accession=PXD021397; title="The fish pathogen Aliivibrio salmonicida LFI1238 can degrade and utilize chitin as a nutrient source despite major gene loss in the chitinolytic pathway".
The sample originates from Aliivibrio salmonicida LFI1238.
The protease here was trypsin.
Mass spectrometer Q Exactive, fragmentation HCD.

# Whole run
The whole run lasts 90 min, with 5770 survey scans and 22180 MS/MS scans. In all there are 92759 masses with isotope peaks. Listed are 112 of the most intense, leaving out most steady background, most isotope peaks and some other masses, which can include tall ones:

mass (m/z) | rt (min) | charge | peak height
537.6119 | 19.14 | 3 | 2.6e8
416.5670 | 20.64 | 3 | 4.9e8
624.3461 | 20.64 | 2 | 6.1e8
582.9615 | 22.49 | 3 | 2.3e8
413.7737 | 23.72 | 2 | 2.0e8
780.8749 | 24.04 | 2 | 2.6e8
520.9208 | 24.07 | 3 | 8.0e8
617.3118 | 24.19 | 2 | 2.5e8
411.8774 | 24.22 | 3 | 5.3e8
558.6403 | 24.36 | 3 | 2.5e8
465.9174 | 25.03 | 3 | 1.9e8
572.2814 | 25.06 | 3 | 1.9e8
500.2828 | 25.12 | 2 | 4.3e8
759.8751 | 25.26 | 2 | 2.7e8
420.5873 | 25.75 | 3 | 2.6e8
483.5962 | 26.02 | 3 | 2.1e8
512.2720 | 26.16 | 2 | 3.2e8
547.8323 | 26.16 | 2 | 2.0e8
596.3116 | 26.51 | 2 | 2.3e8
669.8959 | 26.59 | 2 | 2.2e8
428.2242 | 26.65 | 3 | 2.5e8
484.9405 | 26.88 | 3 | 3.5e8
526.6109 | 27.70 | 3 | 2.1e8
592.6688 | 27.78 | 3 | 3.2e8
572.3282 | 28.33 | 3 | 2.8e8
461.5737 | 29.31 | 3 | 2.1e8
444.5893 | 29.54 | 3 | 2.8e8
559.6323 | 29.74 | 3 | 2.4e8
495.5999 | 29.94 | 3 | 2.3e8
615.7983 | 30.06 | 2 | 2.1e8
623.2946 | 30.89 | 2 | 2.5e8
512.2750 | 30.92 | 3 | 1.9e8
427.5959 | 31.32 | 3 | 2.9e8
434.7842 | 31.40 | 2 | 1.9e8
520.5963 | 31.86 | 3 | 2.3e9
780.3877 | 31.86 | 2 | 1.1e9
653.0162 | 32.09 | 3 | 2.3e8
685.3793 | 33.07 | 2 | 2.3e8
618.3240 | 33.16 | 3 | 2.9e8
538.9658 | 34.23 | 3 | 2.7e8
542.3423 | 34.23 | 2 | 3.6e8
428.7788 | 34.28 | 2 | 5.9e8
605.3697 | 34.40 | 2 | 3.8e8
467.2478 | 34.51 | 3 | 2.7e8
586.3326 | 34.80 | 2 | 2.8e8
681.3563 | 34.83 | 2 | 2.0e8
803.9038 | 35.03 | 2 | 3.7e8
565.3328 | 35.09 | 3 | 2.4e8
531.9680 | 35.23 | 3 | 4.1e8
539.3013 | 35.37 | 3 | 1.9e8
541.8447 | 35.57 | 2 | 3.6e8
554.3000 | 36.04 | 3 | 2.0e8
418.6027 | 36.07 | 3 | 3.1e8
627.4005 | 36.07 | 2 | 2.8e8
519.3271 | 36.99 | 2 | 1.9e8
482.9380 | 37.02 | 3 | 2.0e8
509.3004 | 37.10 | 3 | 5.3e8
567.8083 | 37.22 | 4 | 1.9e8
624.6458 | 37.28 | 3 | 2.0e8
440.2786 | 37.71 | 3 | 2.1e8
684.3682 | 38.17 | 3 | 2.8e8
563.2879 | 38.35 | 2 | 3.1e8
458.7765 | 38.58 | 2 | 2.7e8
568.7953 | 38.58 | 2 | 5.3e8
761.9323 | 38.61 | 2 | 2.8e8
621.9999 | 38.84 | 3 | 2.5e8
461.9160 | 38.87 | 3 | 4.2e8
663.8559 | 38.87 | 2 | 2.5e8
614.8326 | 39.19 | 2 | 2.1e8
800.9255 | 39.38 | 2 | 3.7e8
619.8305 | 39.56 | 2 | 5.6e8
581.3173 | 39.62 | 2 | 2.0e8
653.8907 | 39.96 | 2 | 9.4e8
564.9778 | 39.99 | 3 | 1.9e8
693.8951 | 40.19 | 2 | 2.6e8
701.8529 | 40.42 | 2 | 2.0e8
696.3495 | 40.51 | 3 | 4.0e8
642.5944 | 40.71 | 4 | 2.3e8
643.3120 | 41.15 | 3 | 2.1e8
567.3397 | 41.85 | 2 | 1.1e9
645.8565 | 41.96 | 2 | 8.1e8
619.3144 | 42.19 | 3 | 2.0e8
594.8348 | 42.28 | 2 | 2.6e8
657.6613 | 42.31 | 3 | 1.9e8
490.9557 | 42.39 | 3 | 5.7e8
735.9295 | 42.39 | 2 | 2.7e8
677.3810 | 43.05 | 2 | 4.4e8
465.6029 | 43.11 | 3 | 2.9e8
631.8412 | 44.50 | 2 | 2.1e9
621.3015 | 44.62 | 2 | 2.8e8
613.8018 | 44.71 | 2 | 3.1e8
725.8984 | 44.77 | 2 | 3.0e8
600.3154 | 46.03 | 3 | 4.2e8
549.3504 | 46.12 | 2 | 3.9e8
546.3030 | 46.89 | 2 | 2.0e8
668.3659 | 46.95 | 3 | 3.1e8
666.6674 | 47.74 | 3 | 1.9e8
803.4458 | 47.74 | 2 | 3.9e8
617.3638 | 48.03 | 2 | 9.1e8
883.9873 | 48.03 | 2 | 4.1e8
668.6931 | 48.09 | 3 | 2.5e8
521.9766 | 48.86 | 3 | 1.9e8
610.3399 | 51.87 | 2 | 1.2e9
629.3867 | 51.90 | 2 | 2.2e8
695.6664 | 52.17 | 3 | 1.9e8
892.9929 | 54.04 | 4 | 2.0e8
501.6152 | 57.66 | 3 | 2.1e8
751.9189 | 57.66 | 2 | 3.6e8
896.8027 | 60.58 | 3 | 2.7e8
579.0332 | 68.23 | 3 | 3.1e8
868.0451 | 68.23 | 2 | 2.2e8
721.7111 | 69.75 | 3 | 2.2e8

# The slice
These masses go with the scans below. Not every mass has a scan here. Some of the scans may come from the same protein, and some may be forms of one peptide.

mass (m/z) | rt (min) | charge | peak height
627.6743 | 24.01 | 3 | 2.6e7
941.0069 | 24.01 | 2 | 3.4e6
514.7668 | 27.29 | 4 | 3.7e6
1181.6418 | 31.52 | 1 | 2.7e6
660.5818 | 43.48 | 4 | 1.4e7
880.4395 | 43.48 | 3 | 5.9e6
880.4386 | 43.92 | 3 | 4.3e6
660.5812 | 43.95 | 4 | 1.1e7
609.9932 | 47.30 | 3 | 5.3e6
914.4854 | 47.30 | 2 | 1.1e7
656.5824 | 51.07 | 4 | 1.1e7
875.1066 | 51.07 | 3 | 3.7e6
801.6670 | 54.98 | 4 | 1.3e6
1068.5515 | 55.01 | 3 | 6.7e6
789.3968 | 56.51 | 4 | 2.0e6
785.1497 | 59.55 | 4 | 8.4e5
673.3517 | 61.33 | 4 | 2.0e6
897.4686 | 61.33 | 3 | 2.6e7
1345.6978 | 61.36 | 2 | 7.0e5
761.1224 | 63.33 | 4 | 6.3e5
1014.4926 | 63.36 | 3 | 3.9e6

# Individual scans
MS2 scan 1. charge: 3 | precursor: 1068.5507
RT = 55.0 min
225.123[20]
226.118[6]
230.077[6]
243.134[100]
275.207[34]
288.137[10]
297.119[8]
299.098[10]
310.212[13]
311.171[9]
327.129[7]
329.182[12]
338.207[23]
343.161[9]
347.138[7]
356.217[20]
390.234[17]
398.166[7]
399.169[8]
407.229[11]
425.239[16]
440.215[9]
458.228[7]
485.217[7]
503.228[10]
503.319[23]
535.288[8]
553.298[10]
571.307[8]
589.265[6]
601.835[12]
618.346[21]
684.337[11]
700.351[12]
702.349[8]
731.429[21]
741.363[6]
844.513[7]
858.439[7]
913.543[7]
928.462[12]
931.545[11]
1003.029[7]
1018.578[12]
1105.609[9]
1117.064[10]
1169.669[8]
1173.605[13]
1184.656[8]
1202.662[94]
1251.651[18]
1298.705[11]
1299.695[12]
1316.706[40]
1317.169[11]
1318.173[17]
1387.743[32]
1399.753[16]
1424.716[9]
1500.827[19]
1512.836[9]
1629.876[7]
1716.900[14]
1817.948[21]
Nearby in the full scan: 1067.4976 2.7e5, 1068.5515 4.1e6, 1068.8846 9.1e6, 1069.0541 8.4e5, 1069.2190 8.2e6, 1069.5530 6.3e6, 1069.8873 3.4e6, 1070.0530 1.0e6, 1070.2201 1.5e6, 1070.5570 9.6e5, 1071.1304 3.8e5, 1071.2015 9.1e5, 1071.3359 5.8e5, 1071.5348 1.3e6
Proposed peptides: {"ELISQMGVINDSVTSELANPSSSILDIDKK": "near certain"}
Assigned peaks:
- 275.21: y2 +KK
- 390.23: y3 +D
- 503.32: y4 +I
- 618.35: y5 +D
- 731.43: y6 +L
- 844.51: y7 +I
- 931.55: y8 +S
- 1018.58: y9 +S
- 1105.61: y10 +S
- 1202.66: y11 +P
- 601.84: y11^2
- 1316.71: y12 +N
- 1387.74: y13 +A
- 1500.83: y14 +L
- 1629.88: y15 +E
- 1716.90: y16 +S
- 1817.95: y17 +T
- 1117.06: y21^2
- 1173.61: y22^2 +I
- 1251.65: y24^2 +GV
- 1317.17: y25^2 +M
- 1424.72: y27^2 +SQ
- 243.13: b2 +EL
- 356.22: b3 +I
- 571.31: b5 +SQ
- 702.35: b6 +M
- 858.44: b8 +GV
- 913.54: y8-H2O
- 1184.66: y11-H2O
- 1298.71: y12-H2O
- 225.12: b2-H2O
- 338.21: b3-H2O
- 425.24: b4-H2O
- 684.34: b6-H2O
- 741.36: b7-H2O
- 230.08: ND internal
- 288.14: MGV internal
- 311.17: ISQ-H2O internal
- 329.18: ISQ internal
- 343.16: IND internal
- 347.14: SQM internal

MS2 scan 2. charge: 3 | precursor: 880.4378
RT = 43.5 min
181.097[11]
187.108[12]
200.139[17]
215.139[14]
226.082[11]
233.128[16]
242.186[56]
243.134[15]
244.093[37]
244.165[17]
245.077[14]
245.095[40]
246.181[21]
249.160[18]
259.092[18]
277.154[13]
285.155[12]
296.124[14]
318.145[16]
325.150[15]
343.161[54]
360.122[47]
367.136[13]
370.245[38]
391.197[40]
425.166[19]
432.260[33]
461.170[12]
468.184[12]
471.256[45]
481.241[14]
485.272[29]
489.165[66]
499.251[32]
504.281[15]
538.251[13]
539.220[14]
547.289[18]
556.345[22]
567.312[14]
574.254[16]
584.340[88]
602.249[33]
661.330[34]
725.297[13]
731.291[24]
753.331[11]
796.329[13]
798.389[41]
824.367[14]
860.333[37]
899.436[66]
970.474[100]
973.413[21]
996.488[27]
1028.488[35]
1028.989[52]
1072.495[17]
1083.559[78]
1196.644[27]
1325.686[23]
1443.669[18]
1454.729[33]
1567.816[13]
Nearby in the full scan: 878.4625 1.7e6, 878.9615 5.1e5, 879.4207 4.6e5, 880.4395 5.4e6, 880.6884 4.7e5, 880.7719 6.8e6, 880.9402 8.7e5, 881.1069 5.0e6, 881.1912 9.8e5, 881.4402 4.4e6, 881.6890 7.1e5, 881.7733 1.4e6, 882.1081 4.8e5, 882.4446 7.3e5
Proposed peptides: {"LKQDVPM(ox)DEIEEIIATHNDWVK": "near certain"}
Assigned peaks:
- 246.18: y2 +VK
- 432.26: y3 +W
- 547.29: y4 +D
- 661.33: y5 +N
- 798.39: y6 +H
- 899.44: y7 +T
- 970.47: y8 +A
- 1083.56: y9 +I
- 1196.64: y10 +I
- 1325.69: y11 +E
- 1454.73: y12 +E
- 1567.82: y13 +I
- 1028.49: y17^2
- 242.19: b2 +LK
- 370.25: b3 +Q
- 485.27: b4 +D
- 584.34: b5 +V
- 1072.50: b9
- 1443.67: b12 +IEE
- 996.49: y17-CH4SO^2
- 567.31: b5-NH3
- 556.35: a5
- 215.14: EI-CO internal
- 243.13: EI internal
- 244.09: QD internal
- 245.08: DE internal
- 245.10: PM(ox) internal
- 259.09: EE internal
- 343.16: QDV internal
- 360.12: PM(ox)D internal
- 367.14: HND internal
- 468.18: THND internal
- 471.26: KQDV internal
- 489.17: PM(ox)DE internal
- 602.25: PM(ox)DEI internal
- 731.29: PM(ox)DEIE internal
- 1028.99: y17^2 isotope

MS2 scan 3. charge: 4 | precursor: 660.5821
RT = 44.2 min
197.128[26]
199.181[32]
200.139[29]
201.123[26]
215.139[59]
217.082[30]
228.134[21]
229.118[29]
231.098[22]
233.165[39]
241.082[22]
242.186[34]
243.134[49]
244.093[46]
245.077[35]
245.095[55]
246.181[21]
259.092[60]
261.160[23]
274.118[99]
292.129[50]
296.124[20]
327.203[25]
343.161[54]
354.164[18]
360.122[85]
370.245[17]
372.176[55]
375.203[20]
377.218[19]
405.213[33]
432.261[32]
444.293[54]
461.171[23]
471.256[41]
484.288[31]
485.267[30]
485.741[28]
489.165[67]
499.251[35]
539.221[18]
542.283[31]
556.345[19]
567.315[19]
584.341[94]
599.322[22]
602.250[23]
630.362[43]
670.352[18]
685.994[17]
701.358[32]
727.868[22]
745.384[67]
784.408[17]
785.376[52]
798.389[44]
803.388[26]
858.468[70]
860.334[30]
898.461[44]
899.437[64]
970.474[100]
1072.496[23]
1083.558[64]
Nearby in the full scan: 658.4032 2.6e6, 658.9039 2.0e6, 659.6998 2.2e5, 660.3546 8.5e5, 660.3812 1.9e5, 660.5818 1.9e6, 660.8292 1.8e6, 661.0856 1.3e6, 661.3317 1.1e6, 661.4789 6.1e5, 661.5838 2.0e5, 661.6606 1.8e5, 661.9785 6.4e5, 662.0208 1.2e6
The same neutral mass as scan 2, in a different charge state. Recurring here: that scan's b5, b9, y2, y3, y6, y7, y8 and y9.
Proposed peptides: {"LKQDVPM(ox)DEIEEIIATHNDWVK": "near certain"}
Assigned peaks:
- 246.18: y2 +VK
- 432.26: y3 +W
- 798.39: y6 +HND
- 899.44: y7 +T
- 970.47: y8 +A
- 485.74: y8^2
- 1083.56: y9 +I
- 542.28: y9^2
- 727.87: y12^2 +EEI
- 784.41: y13^2 +I
- 685.99: y17^3
- 242.19: b2 +LK
- 370.25: b3 +Q
- 485.27: b4 +D
- 584.34: b5 +V
- 1072.50: b9
- 567.32: b5-NH3
- 556.35: a5
- 343.16: QDV internal
- 354.16: EIE-H2O internal
- 360.12: PM(ox)D internal
- 372.18: EIE internal
- 471.26: KQDV internal
- 489.17: PM(ox)DE internal
- 602.25: PM(ox)DEI internal

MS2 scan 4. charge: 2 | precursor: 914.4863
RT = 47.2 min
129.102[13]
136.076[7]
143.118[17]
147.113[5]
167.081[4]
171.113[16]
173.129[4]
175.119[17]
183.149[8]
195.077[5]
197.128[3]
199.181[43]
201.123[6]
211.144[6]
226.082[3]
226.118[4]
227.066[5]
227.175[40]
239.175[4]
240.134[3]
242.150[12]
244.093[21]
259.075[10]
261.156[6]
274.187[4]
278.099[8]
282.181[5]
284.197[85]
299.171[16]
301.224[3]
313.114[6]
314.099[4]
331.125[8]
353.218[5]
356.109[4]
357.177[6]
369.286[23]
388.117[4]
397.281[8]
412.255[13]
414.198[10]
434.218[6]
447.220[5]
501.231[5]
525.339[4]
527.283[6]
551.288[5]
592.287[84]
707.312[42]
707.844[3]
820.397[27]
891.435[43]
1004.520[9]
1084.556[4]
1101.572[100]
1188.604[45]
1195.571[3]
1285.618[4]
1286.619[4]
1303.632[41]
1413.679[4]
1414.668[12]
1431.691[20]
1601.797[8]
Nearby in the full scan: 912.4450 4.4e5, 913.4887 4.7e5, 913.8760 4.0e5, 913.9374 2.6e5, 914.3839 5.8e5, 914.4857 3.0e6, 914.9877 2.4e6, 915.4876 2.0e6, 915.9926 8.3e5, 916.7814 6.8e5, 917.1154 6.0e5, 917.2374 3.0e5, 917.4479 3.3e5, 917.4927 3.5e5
Proposed peptides: {"ILGLQDSPIAIDGTC(cam)VR": "near certain"}
Assigned peaks:
- 175.12: y1 +R
- 274.19: y2 +V
- 434.22: y3 +C(cam)
- 592.29: y5 +GT
- 707.31: y6 +D
- 820.40: y7 +I
- 891.44: y8 +A
- 1004.52: y9 +I
- 1101.57: y10 +P
- 551.29: y10^2
- 1188.60: y11 +S
- 1303.63: y12 +D
- 1431.69: y13 +Q
- 1601.80: y15 +GL
- 227.18: b2 +IL
- 284.20: b3 +G
- 397.28: b4 +L
- 525.34: b5 +Q
- 1285.62: y12-H2O
- 1413.68: y13-H2O
- 1414.67: y13-NH3
- 199.18: a2
- 369.29: a4
- 143.12: LG-CO internal
- 171.11: LG internal
- 183.15: PI-CO internal
- 211.14: PI internal
- 242.15: LQ internal
- 244.09: QD internal
- 282.18: PIA internal
- 299.17: GLQ internal
- 313.11: QDS-H2O internal
- 331.13: QDS internal
- 357.18: LQD internal
- 412.26: LGLQ internal
- 414.20: GLQD internal
- 1286.62: y12-H2O isotope

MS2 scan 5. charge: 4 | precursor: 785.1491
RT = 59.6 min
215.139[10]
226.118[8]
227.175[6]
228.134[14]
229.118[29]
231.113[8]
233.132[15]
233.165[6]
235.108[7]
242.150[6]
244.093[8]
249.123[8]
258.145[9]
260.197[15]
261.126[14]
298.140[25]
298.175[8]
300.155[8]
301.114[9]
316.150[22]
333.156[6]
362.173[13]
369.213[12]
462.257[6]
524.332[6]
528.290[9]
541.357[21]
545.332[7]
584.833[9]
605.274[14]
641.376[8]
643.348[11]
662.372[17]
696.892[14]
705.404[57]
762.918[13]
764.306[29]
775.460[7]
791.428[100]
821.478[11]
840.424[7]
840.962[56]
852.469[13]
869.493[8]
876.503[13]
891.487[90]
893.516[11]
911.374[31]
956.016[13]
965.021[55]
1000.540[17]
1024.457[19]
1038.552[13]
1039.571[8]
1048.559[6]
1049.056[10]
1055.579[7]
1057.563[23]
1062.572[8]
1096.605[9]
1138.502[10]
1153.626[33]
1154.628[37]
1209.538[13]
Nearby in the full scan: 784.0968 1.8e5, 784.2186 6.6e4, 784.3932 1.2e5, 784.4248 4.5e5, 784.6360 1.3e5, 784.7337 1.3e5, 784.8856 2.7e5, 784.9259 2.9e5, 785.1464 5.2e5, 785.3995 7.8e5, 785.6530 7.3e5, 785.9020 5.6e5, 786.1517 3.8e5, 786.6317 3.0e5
Proposed peptides: {"KMSMGNDFLNAFTVGDQLLWGAAEPLRR": "near certain"}
Assigned peaks:
- 541.36: y4
- 869.49: y8
- 1055.58: y9 +W
- 528.29: y9^2
- 584.83: y10^2 +L
- 641.38: y11^2 +L
- 705.40: y12^2 +Q
- 762.92: y13^2 +D
- 791.43: y14^2 +G
- 840.96: y15^2 +V
- 891.49: y16^2 +T
- 965.02: y17^2 +F
- 1000.54: y18^2 +A
- 1057.56: y19^2 +N
- 764.31: b7
- 911.37: b8 +F
- 1024.46: b9 +L
- 1138.50: b10 +N
- 1209.54: b11 +A
- 605.27: b11^2
- 524.33: y4-NH3
- 852.47: y8-NH3
- 1038.55: y9-NH3
- 696.89: y12-NH3^2
- 956.02: y17-H2O^2
- 1048.56: y19-H2O^2
- 1049.06: y19-NH3^2
- 227.18: LL internal
- 228.13: LN internal
- 231.11: FT-H2O internal
- 242.15: QL internal
- 244.09: DQ internal
- 249.12: FT internal
- 258.15: TVG internal
- 298.14: AEP internal
- 301.11: GDQ internal
- 333.16: NAF internal

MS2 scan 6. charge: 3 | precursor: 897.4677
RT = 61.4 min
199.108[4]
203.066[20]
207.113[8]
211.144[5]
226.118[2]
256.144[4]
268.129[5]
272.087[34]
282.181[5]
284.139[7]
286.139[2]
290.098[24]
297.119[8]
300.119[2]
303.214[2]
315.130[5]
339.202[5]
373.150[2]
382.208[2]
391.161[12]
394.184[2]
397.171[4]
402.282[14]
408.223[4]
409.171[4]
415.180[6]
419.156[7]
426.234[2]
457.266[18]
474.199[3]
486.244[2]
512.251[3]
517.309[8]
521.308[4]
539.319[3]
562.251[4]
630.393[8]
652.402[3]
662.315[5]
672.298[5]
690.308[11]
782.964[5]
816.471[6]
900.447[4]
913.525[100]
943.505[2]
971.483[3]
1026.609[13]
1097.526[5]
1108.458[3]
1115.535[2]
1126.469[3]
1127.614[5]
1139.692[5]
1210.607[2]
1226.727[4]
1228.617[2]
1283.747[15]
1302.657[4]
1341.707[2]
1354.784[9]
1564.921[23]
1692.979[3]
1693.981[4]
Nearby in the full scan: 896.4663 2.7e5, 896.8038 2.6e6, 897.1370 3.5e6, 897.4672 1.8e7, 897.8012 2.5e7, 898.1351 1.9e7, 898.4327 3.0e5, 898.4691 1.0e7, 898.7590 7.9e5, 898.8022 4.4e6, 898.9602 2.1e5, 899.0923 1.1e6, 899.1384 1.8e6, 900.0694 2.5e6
Proposed peptides: {"SDSFPTSEFGAPLAGSLIPWIDVKR": "near certain"}
Assigned peaks:
- 303.21: y2 +KR
- 402.28: y3 +V
- 517.31: y4 +D
- 630.39: y5 +I
- 816.47: y6 +W
- 913.53: y7 +P
- 457.27: y7^2
- 1026.61: y8 +I
- 1139.69: y9 +L
- 1226.73: y10 +S
- 1283.75: y11 +G
- 1354.78: y12 +A
- 1564.92: y14 +PL
- 782.96: y14^2
- 1692.98: y16 +GA
- 1127.61: y21^2
- 203.07: b2 +SD
- 290.10: b3 +S
- 1126.47: b11
- 272.09: b3-H2O
- 419.16: b4-H2O
- 1108.46: b11-H2O
- 199.11: PT internal
- 211.14: PL internal
- 226.12: GAP internal
- 256.14: PW-CO internal
- 268.13: PTS-H2O internal
- 282.18: APL internal
- 284.14: PW internal
- 286.14: PTS internal
- 339.20: GAPL internal
- 415.18: PTSE internal
- 426.23: PLAGS internal
- 512.25: PWID internal
- 539.32: PLAGSL internal
- 562.25: PTSEF internal
- 1693.98: y16 isotope

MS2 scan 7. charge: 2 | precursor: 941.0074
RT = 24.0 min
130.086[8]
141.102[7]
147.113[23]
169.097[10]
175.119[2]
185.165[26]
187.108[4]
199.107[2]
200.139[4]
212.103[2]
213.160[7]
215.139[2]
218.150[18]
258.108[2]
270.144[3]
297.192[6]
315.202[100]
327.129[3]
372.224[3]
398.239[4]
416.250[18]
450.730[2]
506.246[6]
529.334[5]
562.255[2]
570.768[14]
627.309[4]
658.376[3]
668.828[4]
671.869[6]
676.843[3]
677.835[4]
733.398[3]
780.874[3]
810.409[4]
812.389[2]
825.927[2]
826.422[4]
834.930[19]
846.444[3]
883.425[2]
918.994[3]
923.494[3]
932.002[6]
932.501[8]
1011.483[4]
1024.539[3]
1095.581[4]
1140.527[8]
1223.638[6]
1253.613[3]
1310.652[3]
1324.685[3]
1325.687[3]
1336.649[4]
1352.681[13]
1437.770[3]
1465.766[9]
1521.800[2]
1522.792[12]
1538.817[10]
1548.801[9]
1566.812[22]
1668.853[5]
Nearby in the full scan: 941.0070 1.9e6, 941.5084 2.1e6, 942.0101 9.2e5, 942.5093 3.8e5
Proposed peptides: {"VIPNDRDITAQELTPAK": "near certain"}
Assigned peaks:
- 147.11: y1 +K
- 218.15: y2 +A
- 315.20: y3 +P
- 416.25: y4 +T
- 529.33: y5 +L
- 658.38: y6 +E
- 671.87: y12^2
- 1668.85: y15 +PND
- 834.93: y15^2
- 213.16: b2 +VI
- 810.41: b7
- 923.49: b8 +I
- 1024.54: b9 +T
- 1095.58: b10 +A
- 1223.64: b11 +Q
- 1352.68: b12 +E
- 676.84: b12^2
- 1465.77: b13 +L
- 1566.81: b14 +T
- 130.09: y1-NH3
- 200.14: y2-H2O
- 297.19: y3-H2O
- 398.24: y4-H2O
- 825.93: y15-H2O^2
- 826.42: y15-NH3^2
- 1548.80: b14-H2O
- 185.17: a2
- 1324.69: a12
- 1437.77: a13
- 1538.82: a14
- 932.00: precursor-H2O^2
- 932.50: precursor-NH3^2
- 141.10: PA-CO internal
- 169.10: PA internal
- 199.11: TP internal
- 212.10: PN internal
- 215.14: IT internal
- 258.11: QE internal
- 270.14: TPA internal
- 327.13: PND internal
- 1325.69: a12 isotope

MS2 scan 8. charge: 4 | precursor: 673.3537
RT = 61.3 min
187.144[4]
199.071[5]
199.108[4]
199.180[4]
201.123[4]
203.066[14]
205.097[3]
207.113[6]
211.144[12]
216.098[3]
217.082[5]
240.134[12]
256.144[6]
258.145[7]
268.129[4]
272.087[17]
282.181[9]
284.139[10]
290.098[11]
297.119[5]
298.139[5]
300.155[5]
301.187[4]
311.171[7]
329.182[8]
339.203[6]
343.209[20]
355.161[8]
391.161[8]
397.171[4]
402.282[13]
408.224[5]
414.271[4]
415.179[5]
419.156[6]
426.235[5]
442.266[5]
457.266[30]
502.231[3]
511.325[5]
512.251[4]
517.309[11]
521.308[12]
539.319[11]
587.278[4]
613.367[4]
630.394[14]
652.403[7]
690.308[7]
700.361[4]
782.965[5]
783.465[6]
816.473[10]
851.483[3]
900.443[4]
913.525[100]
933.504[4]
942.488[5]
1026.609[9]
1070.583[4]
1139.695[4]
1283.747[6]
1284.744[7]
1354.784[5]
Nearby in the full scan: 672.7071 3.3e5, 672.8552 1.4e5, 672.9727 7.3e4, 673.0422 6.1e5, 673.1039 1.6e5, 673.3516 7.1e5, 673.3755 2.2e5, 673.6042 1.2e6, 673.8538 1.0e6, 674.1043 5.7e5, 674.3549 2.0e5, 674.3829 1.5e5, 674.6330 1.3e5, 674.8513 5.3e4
The same neutral mass as scan 6, at another charge and at about the same time. The peaks in common include scan 6's y6, y7, y7^2, y8, y9, y11, y12 and y14^2.
Proposed peptides: {"SDSFPTSEFGAPLAGSLIPWIDVKR": "near certain"}
Assigned peaks:
- 402.28: y3 +VKR
- 517.31: y4 +D
- 630.39: y5 +I
- 816.47: y6 +W
- 913.53: y7 +P
- 457.27: y7^2
- 1026.61: y8 +I
- 1139.70: y9 +L
- 1283.75: y11 +GS
- 1354.78: y12 +A
- 782.97: y14^2 +PL
- 203.07: b2 +SD
- 290.10: b3 +S
- 613.37: y5-NH3
- 1070.58: y20-NH3^2
- 272.09: b3-H2O
- 419.16: b4-H2O
- 199.11: PT internal
- 201.12: SL internal
- 205.10: FG internal
- 211.14: PL internal
- 216.10: AGS internal
- 240.13: GSL-H2O internal
- 256.14: PW-CO internal
- 258.15: GSL internal
- 282.18: APL internal
- 284.14: PW internal
- 329.18: LAGS internal
- 339.20: GAPL internal
- 415.18: PTSE internal
- 426.24: PLAGS internal
- 512.25: PWID internal
- 539.32: PLAGSL internal
- 783.47: y14^2 isotope
- 1284.74: y11 isotope
Another precursor seems to contribute: ESVGFLVTIKELLEDPAR (3+), giving b2 217.08, y3 343.21, y5 587.28, y6 700.36, y8 942.49

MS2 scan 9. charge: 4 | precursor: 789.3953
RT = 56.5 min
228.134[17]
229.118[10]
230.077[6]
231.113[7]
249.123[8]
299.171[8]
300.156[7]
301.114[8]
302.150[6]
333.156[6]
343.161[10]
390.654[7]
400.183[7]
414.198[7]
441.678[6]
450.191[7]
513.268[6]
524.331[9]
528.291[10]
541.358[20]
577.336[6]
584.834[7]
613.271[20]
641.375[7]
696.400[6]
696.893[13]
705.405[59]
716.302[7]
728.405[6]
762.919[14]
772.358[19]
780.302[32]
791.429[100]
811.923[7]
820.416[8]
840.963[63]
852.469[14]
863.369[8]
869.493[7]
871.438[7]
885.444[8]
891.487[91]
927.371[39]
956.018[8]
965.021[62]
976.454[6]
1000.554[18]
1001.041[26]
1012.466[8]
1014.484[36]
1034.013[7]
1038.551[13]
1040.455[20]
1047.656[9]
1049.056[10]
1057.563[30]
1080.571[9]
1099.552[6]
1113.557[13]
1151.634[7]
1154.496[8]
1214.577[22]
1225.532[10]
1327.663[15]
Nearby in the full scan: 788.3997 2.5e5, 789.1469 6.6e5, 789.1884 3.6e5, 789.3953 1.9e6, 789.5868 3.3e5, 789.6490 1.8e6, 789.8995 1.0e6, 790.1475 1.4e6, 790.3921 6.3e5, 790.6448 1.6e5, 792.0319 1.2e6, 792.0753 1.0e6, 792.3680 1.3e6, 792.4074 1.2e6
Proposed peptides: {"KMSM(ox)GNDFLNAFTVGDQLLWGAAEPLRR with an M+1 precursor": "toss-up", "KM(ox)SMGNDFLNAFTVGDQLLWGAAEPLRR with an M+1 precursor": "toss-up"}
Assigned peaks (top candidate):
- 541.36: y4
- 869.49: y8
- 528.29: y9^2 +W
- 584.83: y10^2 +L
- 641.38: y11^2 +L
- 705.41: y12^2 +Q
- 762.92: y13^2 +D
- 791.43: y14^2 +G
- 840.96: y15^2 +V
- 891.49: y16^2 +T
- 965.02: y17^2 +F
- 1057.56: y19^2 +NA
- 780.30: b7
- 390.65: b7^2
- 927.37: b8 +F
- 1040.46: b9 +L
- 1154.50: b10 +N
- 1225.53: b11 +A
- 613.27: b11^2
- 524.33: y4-NH3
- 852.47: y8-NH3
- 1038.55: y9-NH3
- 1151.63: y10-NH3
- 696.40: y12-H2O^2
- 696.89: y12-NH3^2
- 956.02: y17-H2O^2
- 1049.06: y19-NH3^2
- 716.30: b7-CH4SO
- 863.37: b8-CH4SO
- 976.45: b9-CH4SO
- 1012.47: a9
- 228.13: LN internal
- 230.08: ND internal
- 231.11: FT-H2O internal
- 249.12: FT internal
- 299.17: LNA internal
- 301.11: GDQ internal
- 333.16: NAF internal
- 400.18: VGDQ internal
- 414.20: GDQL internal

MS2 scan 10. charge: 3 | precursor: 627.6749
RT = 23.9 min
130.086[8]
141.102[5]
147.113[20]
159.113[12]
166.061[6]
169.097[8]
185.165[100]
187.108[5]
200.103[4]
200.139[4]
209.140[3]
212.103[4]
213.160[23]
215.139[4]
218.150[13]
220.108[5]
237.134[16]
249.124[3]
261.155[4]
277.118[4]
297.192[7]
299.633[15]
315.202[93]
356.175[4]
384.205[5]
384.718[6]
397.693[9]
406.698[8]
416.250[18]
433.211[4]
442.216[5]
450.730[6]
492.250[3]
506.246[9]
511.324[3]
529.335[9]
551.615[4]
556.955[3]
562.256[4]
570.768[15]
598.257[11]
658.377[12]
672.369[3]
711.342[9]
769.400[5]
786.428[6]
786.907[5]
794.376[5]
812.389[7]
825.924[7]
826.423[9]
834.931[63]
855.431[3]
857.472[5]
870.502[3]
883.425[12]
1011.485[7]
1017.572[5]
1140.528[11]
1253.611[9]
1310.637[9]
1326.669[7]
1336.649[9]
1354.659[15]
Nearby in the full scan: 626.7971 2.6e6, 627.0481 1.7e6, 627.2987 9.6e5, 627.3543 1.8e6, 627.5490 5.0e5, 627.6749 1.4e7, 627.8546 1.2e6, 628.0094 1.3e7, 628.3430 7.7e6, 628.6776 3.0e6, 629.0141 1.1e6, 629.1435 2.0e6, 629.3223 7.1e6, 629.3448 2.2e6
Same neutral mass as scan 7, in a different charge state and at about the same time. Recurring here: scan 7's b2, y1, y2, y3, y4, y5, y6 and y15^2.
Proposed peptides: {"VIPNDRDITAQELTPAK": "near certain"}
Assigned peaks:
- 147.11: y1 +K
- 218.15: y2 +A
- 315.20: y3 +P
- 416.25: y4 +T
- 529.34: y5 +L
- 658.38: y6 +E
- 786.43: y7 +Q
- 857.47: y8 +A
- 834.93: y15^2
- 556.96: y15^3
- 213.16: b2 +VI
- 130.09: y1-NH3
- 200.14: y2-H2O
- 297.19: y3-H2O
- 511.32: y5-H2O
- 384.72: y7-H2O^2
- 825.92: y15-H2O^2
- 826.42: y15-NH3^2
- 185.17: a2
- 141.10: PA-CO internal
- 169.10: PA internal
- 200.10: AQ internal
- 212.10: PN internal
- 215.14: IT internal
- 598.26: PNDRD internal
- 711.34: PNDRDI internal

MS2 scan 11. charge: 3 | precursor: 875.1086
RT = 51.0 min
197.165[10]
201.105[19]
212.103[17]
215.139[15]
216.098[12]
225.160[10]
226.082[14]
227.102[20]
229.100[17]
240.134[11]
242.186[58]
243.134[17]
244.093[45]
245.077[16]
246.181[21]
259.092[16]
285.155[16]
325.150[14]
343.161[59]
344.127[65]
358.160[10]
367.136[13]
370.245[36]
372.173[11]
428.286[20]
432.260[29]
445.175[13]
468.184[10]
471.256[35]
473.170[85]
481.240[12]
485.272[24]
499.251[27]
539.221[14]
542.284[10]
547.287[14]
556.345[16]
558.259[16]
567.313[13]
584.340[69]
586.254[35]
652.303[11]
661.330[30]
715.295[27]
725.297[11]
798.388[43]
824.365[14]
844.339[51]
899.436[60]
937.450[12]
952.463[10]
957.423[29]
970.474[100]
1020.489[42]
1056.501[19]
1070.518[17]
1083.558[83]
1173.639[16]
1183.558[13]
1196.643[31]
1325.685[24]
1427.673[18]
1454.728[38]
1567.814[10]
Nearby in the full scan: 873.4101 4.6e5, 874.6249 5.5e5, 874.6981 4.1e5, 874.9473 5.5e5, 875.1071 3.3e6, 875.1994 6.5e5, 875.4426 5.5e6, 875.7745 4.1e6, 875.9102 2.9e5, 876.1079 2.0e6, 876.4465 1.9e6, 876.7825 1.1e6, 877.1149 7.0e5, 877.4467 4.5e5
Against scan 2, this peptide measures about 15.99 Da lighter. The peaks in common include scan 2's y6, y7, y8, y9, y10, y11, y12 and y13. Moved by the same mass, divided by the ion's charge: that scan's b9 to 1056.50, b12 to 1427.67, y17^2 to 1020.49.
Proposed peptides: {"LKQDVPMDEIEEIIATHNDWVK": "near certain"}
Assigned peaks:
- 246.18: y2 +VK
- 432.26: y3 +W
- 547.29: y4 +D
- 661.33: y5 +N
- 798.39: y6 +H
- 899.44: y7 +T
- 970.47: y8 +A
- 1083.56: y9 +I
- 542.28: y9^2
- 1196.64: y10 +I
- 1325.69: y11 +E
- 1454.73: y12 +E
- 1567.81: y13 +I
- 1020.49: y17^2
- 242.19: b2 +LK
- 370.25: b3 +Q
- 485.27: b4 +D
- 584.34: b5 +V
- 1056.50: b9
- 1427.67: b12 +IEE
- 952.46: y8-H2O
- 225.16: b2-NH3
- 567.31: b5-NH3
- 556.35: a5
- 201.11: PM-CO internal
- 215.14: EI-CO internal
- 216.10: QD-CO internal
- 229.10: PM internal
- 243.13: EI internal
- 244.09: QD internal
- 245.08: DE internal
- 259.09: EE internal
- 343.16: QDV internal
- 344.13: PMD internal
- 358.16: DEI internal
- 367.14: HND internal
- 372.17: EIE internal
- 468.18: THND internal
- 471.26: KQDV internal
- 473.17: PMDE internal
- 586.25: PMDEI internal
- 715.30: PMDEIE internal

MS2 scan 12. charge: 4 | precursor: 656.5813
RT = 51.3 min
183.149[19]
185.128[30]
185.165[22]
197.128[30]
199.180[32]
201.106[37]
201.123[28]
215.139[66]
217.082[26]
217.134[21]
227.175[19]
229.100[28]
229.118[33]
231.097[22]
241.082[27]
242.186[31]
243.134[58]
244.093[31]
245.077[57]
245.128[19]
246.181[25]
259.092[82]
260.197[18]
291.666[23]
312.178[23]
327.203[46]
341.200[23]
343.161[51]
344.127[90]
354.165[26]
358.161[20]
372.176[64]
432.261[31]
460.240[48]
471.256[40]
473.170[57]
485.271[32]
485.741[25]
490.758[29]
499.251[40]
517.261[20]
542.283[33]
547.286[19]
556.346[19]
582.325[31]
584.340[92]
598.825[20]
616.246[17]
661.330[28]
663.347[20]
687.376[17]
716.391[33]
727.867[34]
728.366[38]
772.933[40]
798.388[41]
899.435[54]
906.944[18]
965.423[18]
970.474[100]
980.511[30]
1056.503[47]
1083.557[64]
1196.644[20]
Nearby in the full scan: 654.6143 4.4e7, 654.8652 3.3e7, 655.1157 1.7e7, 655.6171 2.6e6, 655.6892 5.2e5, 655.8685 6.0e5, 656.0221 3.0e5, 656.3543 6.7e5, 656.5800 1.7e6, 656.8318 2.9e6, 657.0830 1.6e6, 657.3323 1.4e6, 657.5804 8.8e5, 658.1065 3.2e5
Same neutral mass as scan 11, in a different charge state and at about the same time. Shared peaks include that scan's y4, y5, y6, y7, y8, y9, y9^2 and y10.
Proposed peptides: {"LKQDVPMDEIEEIIATHNDWVK": "near certain"}
Assigned peaks:
- 246.18: y2 +VK
- 432.26: y3 +W
- 547.29: y4 +D
- 661.33: y5 +N
- 798.39: y6 +H
- 899.44: y7 +T
- 970.47: y8 +A
- 485.74: y8^2
- 1083.56: y9 +I
- 542.28: y9^2
- 1196.64: y10 +I
- 598.83: y10^2
- 663.35: y11^2 +E
- 727.87: y12^2 +E
- 242.19: b2 +LK
- 485.27: b4 +QD
- 584.34: b5 +V
- 341.20: b6^2 +P
- 1056.50: b9 +MDE
- 556.35: a5
- 343.16: QDV internal
- 344.13: PMD internal
- 354.17: EIE-H2O internal
- 358.16: DEI internal
- 372.18: EIE internal
- 471.26: KQDV internal
- 473.17: PMDE internal
- 728.37: y12^2 isotope

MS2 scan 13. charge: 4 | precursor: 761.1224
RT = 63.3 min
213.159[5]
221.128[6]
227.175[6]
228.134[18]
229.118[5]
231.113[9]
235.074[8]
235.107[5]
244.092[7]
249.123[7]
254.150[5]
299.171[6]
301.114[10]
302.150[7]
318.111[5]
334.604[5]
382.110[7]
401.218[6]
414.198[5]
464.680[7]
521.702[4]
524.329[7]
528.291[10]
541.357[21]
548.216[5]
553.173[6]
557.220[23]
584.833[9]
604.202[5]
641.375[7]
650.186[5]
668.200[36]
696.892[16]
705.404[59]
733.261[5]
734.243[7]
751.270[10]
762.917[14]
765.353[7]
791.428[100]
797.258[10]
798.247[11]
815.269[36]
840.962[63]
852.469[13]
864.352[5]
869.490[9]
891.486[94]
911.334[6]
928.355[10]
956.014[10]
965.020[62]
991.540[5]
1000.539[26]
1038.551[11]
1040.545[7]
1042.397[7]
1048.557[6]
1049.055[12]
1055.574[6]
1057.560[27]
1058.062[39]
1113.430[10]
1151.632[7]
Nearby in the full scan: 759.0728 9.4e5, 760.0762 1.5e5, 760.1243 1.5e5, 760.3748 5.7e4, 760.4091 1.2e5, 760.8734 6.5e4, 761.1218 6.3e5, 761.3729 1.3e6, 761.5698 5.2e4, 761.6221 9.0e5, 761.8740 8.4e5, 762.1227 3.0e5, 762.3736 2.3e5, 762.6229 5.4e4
Against scan 5, this peptide measures about 96.11 Da lighter. The peaks in common include scan 5's y12^2, y13^2, y14^2, y15^2, y16^2, y17^2, y18^2 and y19^2. Shifted by that mass: scan 5's b7 to 668.20 (b6 here), b8 to 815.27 (b7 here), b9 to 928.36 (b8 here), b10 to 1042.40 (b9 here), b11 to 1113.43 (b10 here).
Proposed peptides: {"M(ox)SM(ox)GNDFLNAFTVGDQLLWGAAEPLRR": "near certain"}
Assigned peaks:
- 541.36: y4
- 869.49: y8
- 1055.57: y9 +W
- 528.29: y9^2
- 584.83: y10^2 +L
- 641.38: y11^2 +L
- 705.40: y12^2 +Q
- 762.92: y13^2 +D
- 791.43: y14^2 +G
- 840.96: y15^2 +V
- 891.49: y16^2 +T
- 965.02: y17^2 +F
- 1000.54: y18^2 +A
- 1057.56: y19^2 +N
- 235.07: b2 +M(ox)S
- 382.11: b3 +M(ox)
- 553.17: b5 +GN
- 668.20: b6 +D
- 815.27: b7 +F
- 928.36: b8 +L
- 1042.40: b9 +N
- 1113.43: b10 +A
- 524.33: y4-NH3
- 852.47: y8-NH3
- 1038.55: y9-NH3
- 1151.63: y10-NH3
- 696.89: y12-NH3^2
- 956.01: y17-H2O^2
- 991.54: y18-H2O^2
- 1048.56: y19-H2O^2
- 1049.06: y19-NH3^2
- 318.11: b3-CH4SO
- 604.20: b6-CH4SO
- 650.19: b6-H2O
- 751.27: b7-CH4SO
- 797.26: b7-H2O
- 798.25: b7-NH3
- 864.35: b8-CH4SO
- 911.33: b8-NH3
- 221.13: FT-CO internal
- 227.18: LL internal
- 228.13: LN internal
- 231.11: FT-H2O internal
- 244.09: DQ internal
- 249.12: FT internal
- 299.17: LNA internal
- 301.11: GDQ internal
- 414.20: GDQL internal
- 1058.06: y19^2 isotope

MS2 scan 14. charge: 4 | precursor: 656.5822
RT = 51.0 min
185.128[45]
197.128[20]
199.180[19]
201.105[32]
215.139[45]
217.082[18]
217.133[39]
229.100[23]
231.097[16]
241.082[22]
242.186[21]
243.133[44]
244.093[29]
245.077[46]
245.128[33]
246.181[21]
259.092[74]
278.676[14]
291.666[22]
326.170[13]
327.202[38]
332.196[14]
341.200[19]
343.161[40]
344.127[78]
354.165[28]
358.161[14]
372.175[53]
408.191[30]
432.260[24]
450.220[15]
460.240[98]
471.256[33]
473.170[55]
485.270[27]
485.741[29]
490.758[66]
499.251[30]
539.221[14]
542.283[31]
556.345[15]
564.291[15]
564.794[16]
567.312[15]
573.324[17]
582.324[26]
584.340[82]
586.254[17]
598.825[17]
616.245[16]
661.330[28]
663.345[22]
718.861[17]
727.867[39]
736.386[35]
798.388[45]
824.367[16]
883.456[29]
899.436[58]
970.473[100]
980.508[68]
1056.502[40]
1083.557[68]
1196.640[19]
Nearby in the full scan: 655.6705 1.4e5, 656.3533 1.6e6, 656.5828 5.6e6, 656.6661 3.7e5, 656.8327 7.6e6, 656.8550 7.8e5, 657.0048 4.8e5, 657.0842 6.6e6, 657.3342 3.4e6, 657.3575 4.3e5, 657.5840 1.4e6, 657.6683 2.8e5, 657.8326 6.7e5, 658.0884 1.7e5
Same precursor as scan 12 and at about the same time. Shared peaks include scan 12's y8, y8^2, y9, y9^2, y10, y10^2, y11^2 and y12^2.
Proposed peptides: {"LKQDVPMDEIEEIIATHNDWVK": "near certain"}
Assigned peaks:
- 246.18: y2 +VK
- 432.26: y3 +W
- 661.33: y5 +ND
- 798.39: y6 +H
- 899.44: y7 +T
- 450.22: y7^2
- 970.47: y8 +A
- 485.74: y8^2
- 1083.56: y9 +I
- 542.28: y9^2
- 1196.64: y10 +I
- 598.83: y10^2
- 663.35: y11^2 +E
- 727.87: y12^2 +E
- 242.19: b2 +LK
- 485.27: b4 +QD
- 584.34: b5 +V
- 341.20: b6^2 +P
- 1056.50: b9 +MDE
- 718.86: y12-H2O^2
- 567.31: b5-NH3
- 332.20: b6-H2O^2
- 556.35: a5
- 343.16: QDV internal
- 344.13: PMD internal
- 354.17: EIE-H2O internal
- 358.16: DEI internal
- 372.18: EIE internal
- 471.26: KQDV internal
- 473.17: PMDE internal
- 586.25: PMDEI internal

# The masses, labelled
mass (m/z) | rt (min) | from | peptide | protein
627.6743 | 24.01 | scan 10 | VIPNDRDITAQELTPAK | asd
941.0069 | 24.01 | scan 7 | VIPNDRDITAQELTPAK | asd
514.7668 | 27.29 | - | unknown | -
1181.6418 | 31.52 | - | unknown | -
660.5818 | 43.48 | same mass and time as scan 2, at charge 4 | LKQDVPM(ox)DEIEEIIATHNDWVK | asd
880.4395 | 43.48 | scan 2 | LKQDVPM(ox)DEIEEIIATHNDWVK | asd
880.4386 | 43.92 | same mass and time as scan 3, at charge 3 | LKQDVPM(ox)DEIEEIIATHNDWVK | asd
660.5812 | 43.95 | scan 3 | LKQDVPM(ox)DEIEEIIATHNDWVK | asd
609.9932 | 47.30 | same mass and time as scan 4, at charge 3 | ILGLQDSPIAIDGTC(cam)VR | asd
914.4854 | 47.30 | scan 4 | ILGLQDSPIAIDGTC(cam)VR | asd
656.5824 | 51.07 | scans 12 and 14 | LKQDVPMDEIEEIIATHNDWVK | asd
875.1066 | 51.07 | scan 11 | LKQDVPMDEIEEIIATHNDWVK | asd
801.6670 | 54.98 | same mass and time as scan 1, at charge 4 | ELISQMGVINDSVTSELANPSSSILDIDKK | asd
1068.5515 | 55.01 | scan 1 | ELISQMGVINDSVTSELANPSSSILDIDKK | asd
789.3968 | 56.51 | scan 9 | KMSM(ox)GNDFLNAFTVGDQLLWGAAEPLRR with an M+1 precursor (site uncertain) | asd
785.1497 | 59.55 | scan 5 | KMSMGNDFLNAFTVGDQLLWGAAEPLRR | asd
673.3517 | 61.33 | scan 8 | SDSFPTSEFGAPLAGSLIPWIDVKR | asd
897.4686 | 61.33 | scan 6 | SDSFPTSEFGAPLAGSLIPWIDVKR | asd
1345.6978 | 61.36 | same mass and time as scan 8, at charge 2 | SDSFPTSEFGAPLAGSLIPWIDVKR | asd
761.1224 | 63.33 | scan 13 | M(ox)SM(ox)GNDFLNAFTVGDQLLWGAAEPLRR | asd
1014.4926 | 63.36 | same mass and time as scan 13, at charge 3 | M(ox)SM(ox)GNDFLNAFTVGDQLLWGAAEPLRR | asd

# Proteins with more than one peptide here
- Scans 1, 2, 3, 4, 5, 6, 7, 8, 9, 10, 11, 12, 13 and 14: 7 peptides of Aspartate-semialdehyde dehydrogenase (asd, B6EIH6). These scans cover residues 173-202, 209-233, 251-267, 282-320 and 334-361 of its 371 residues.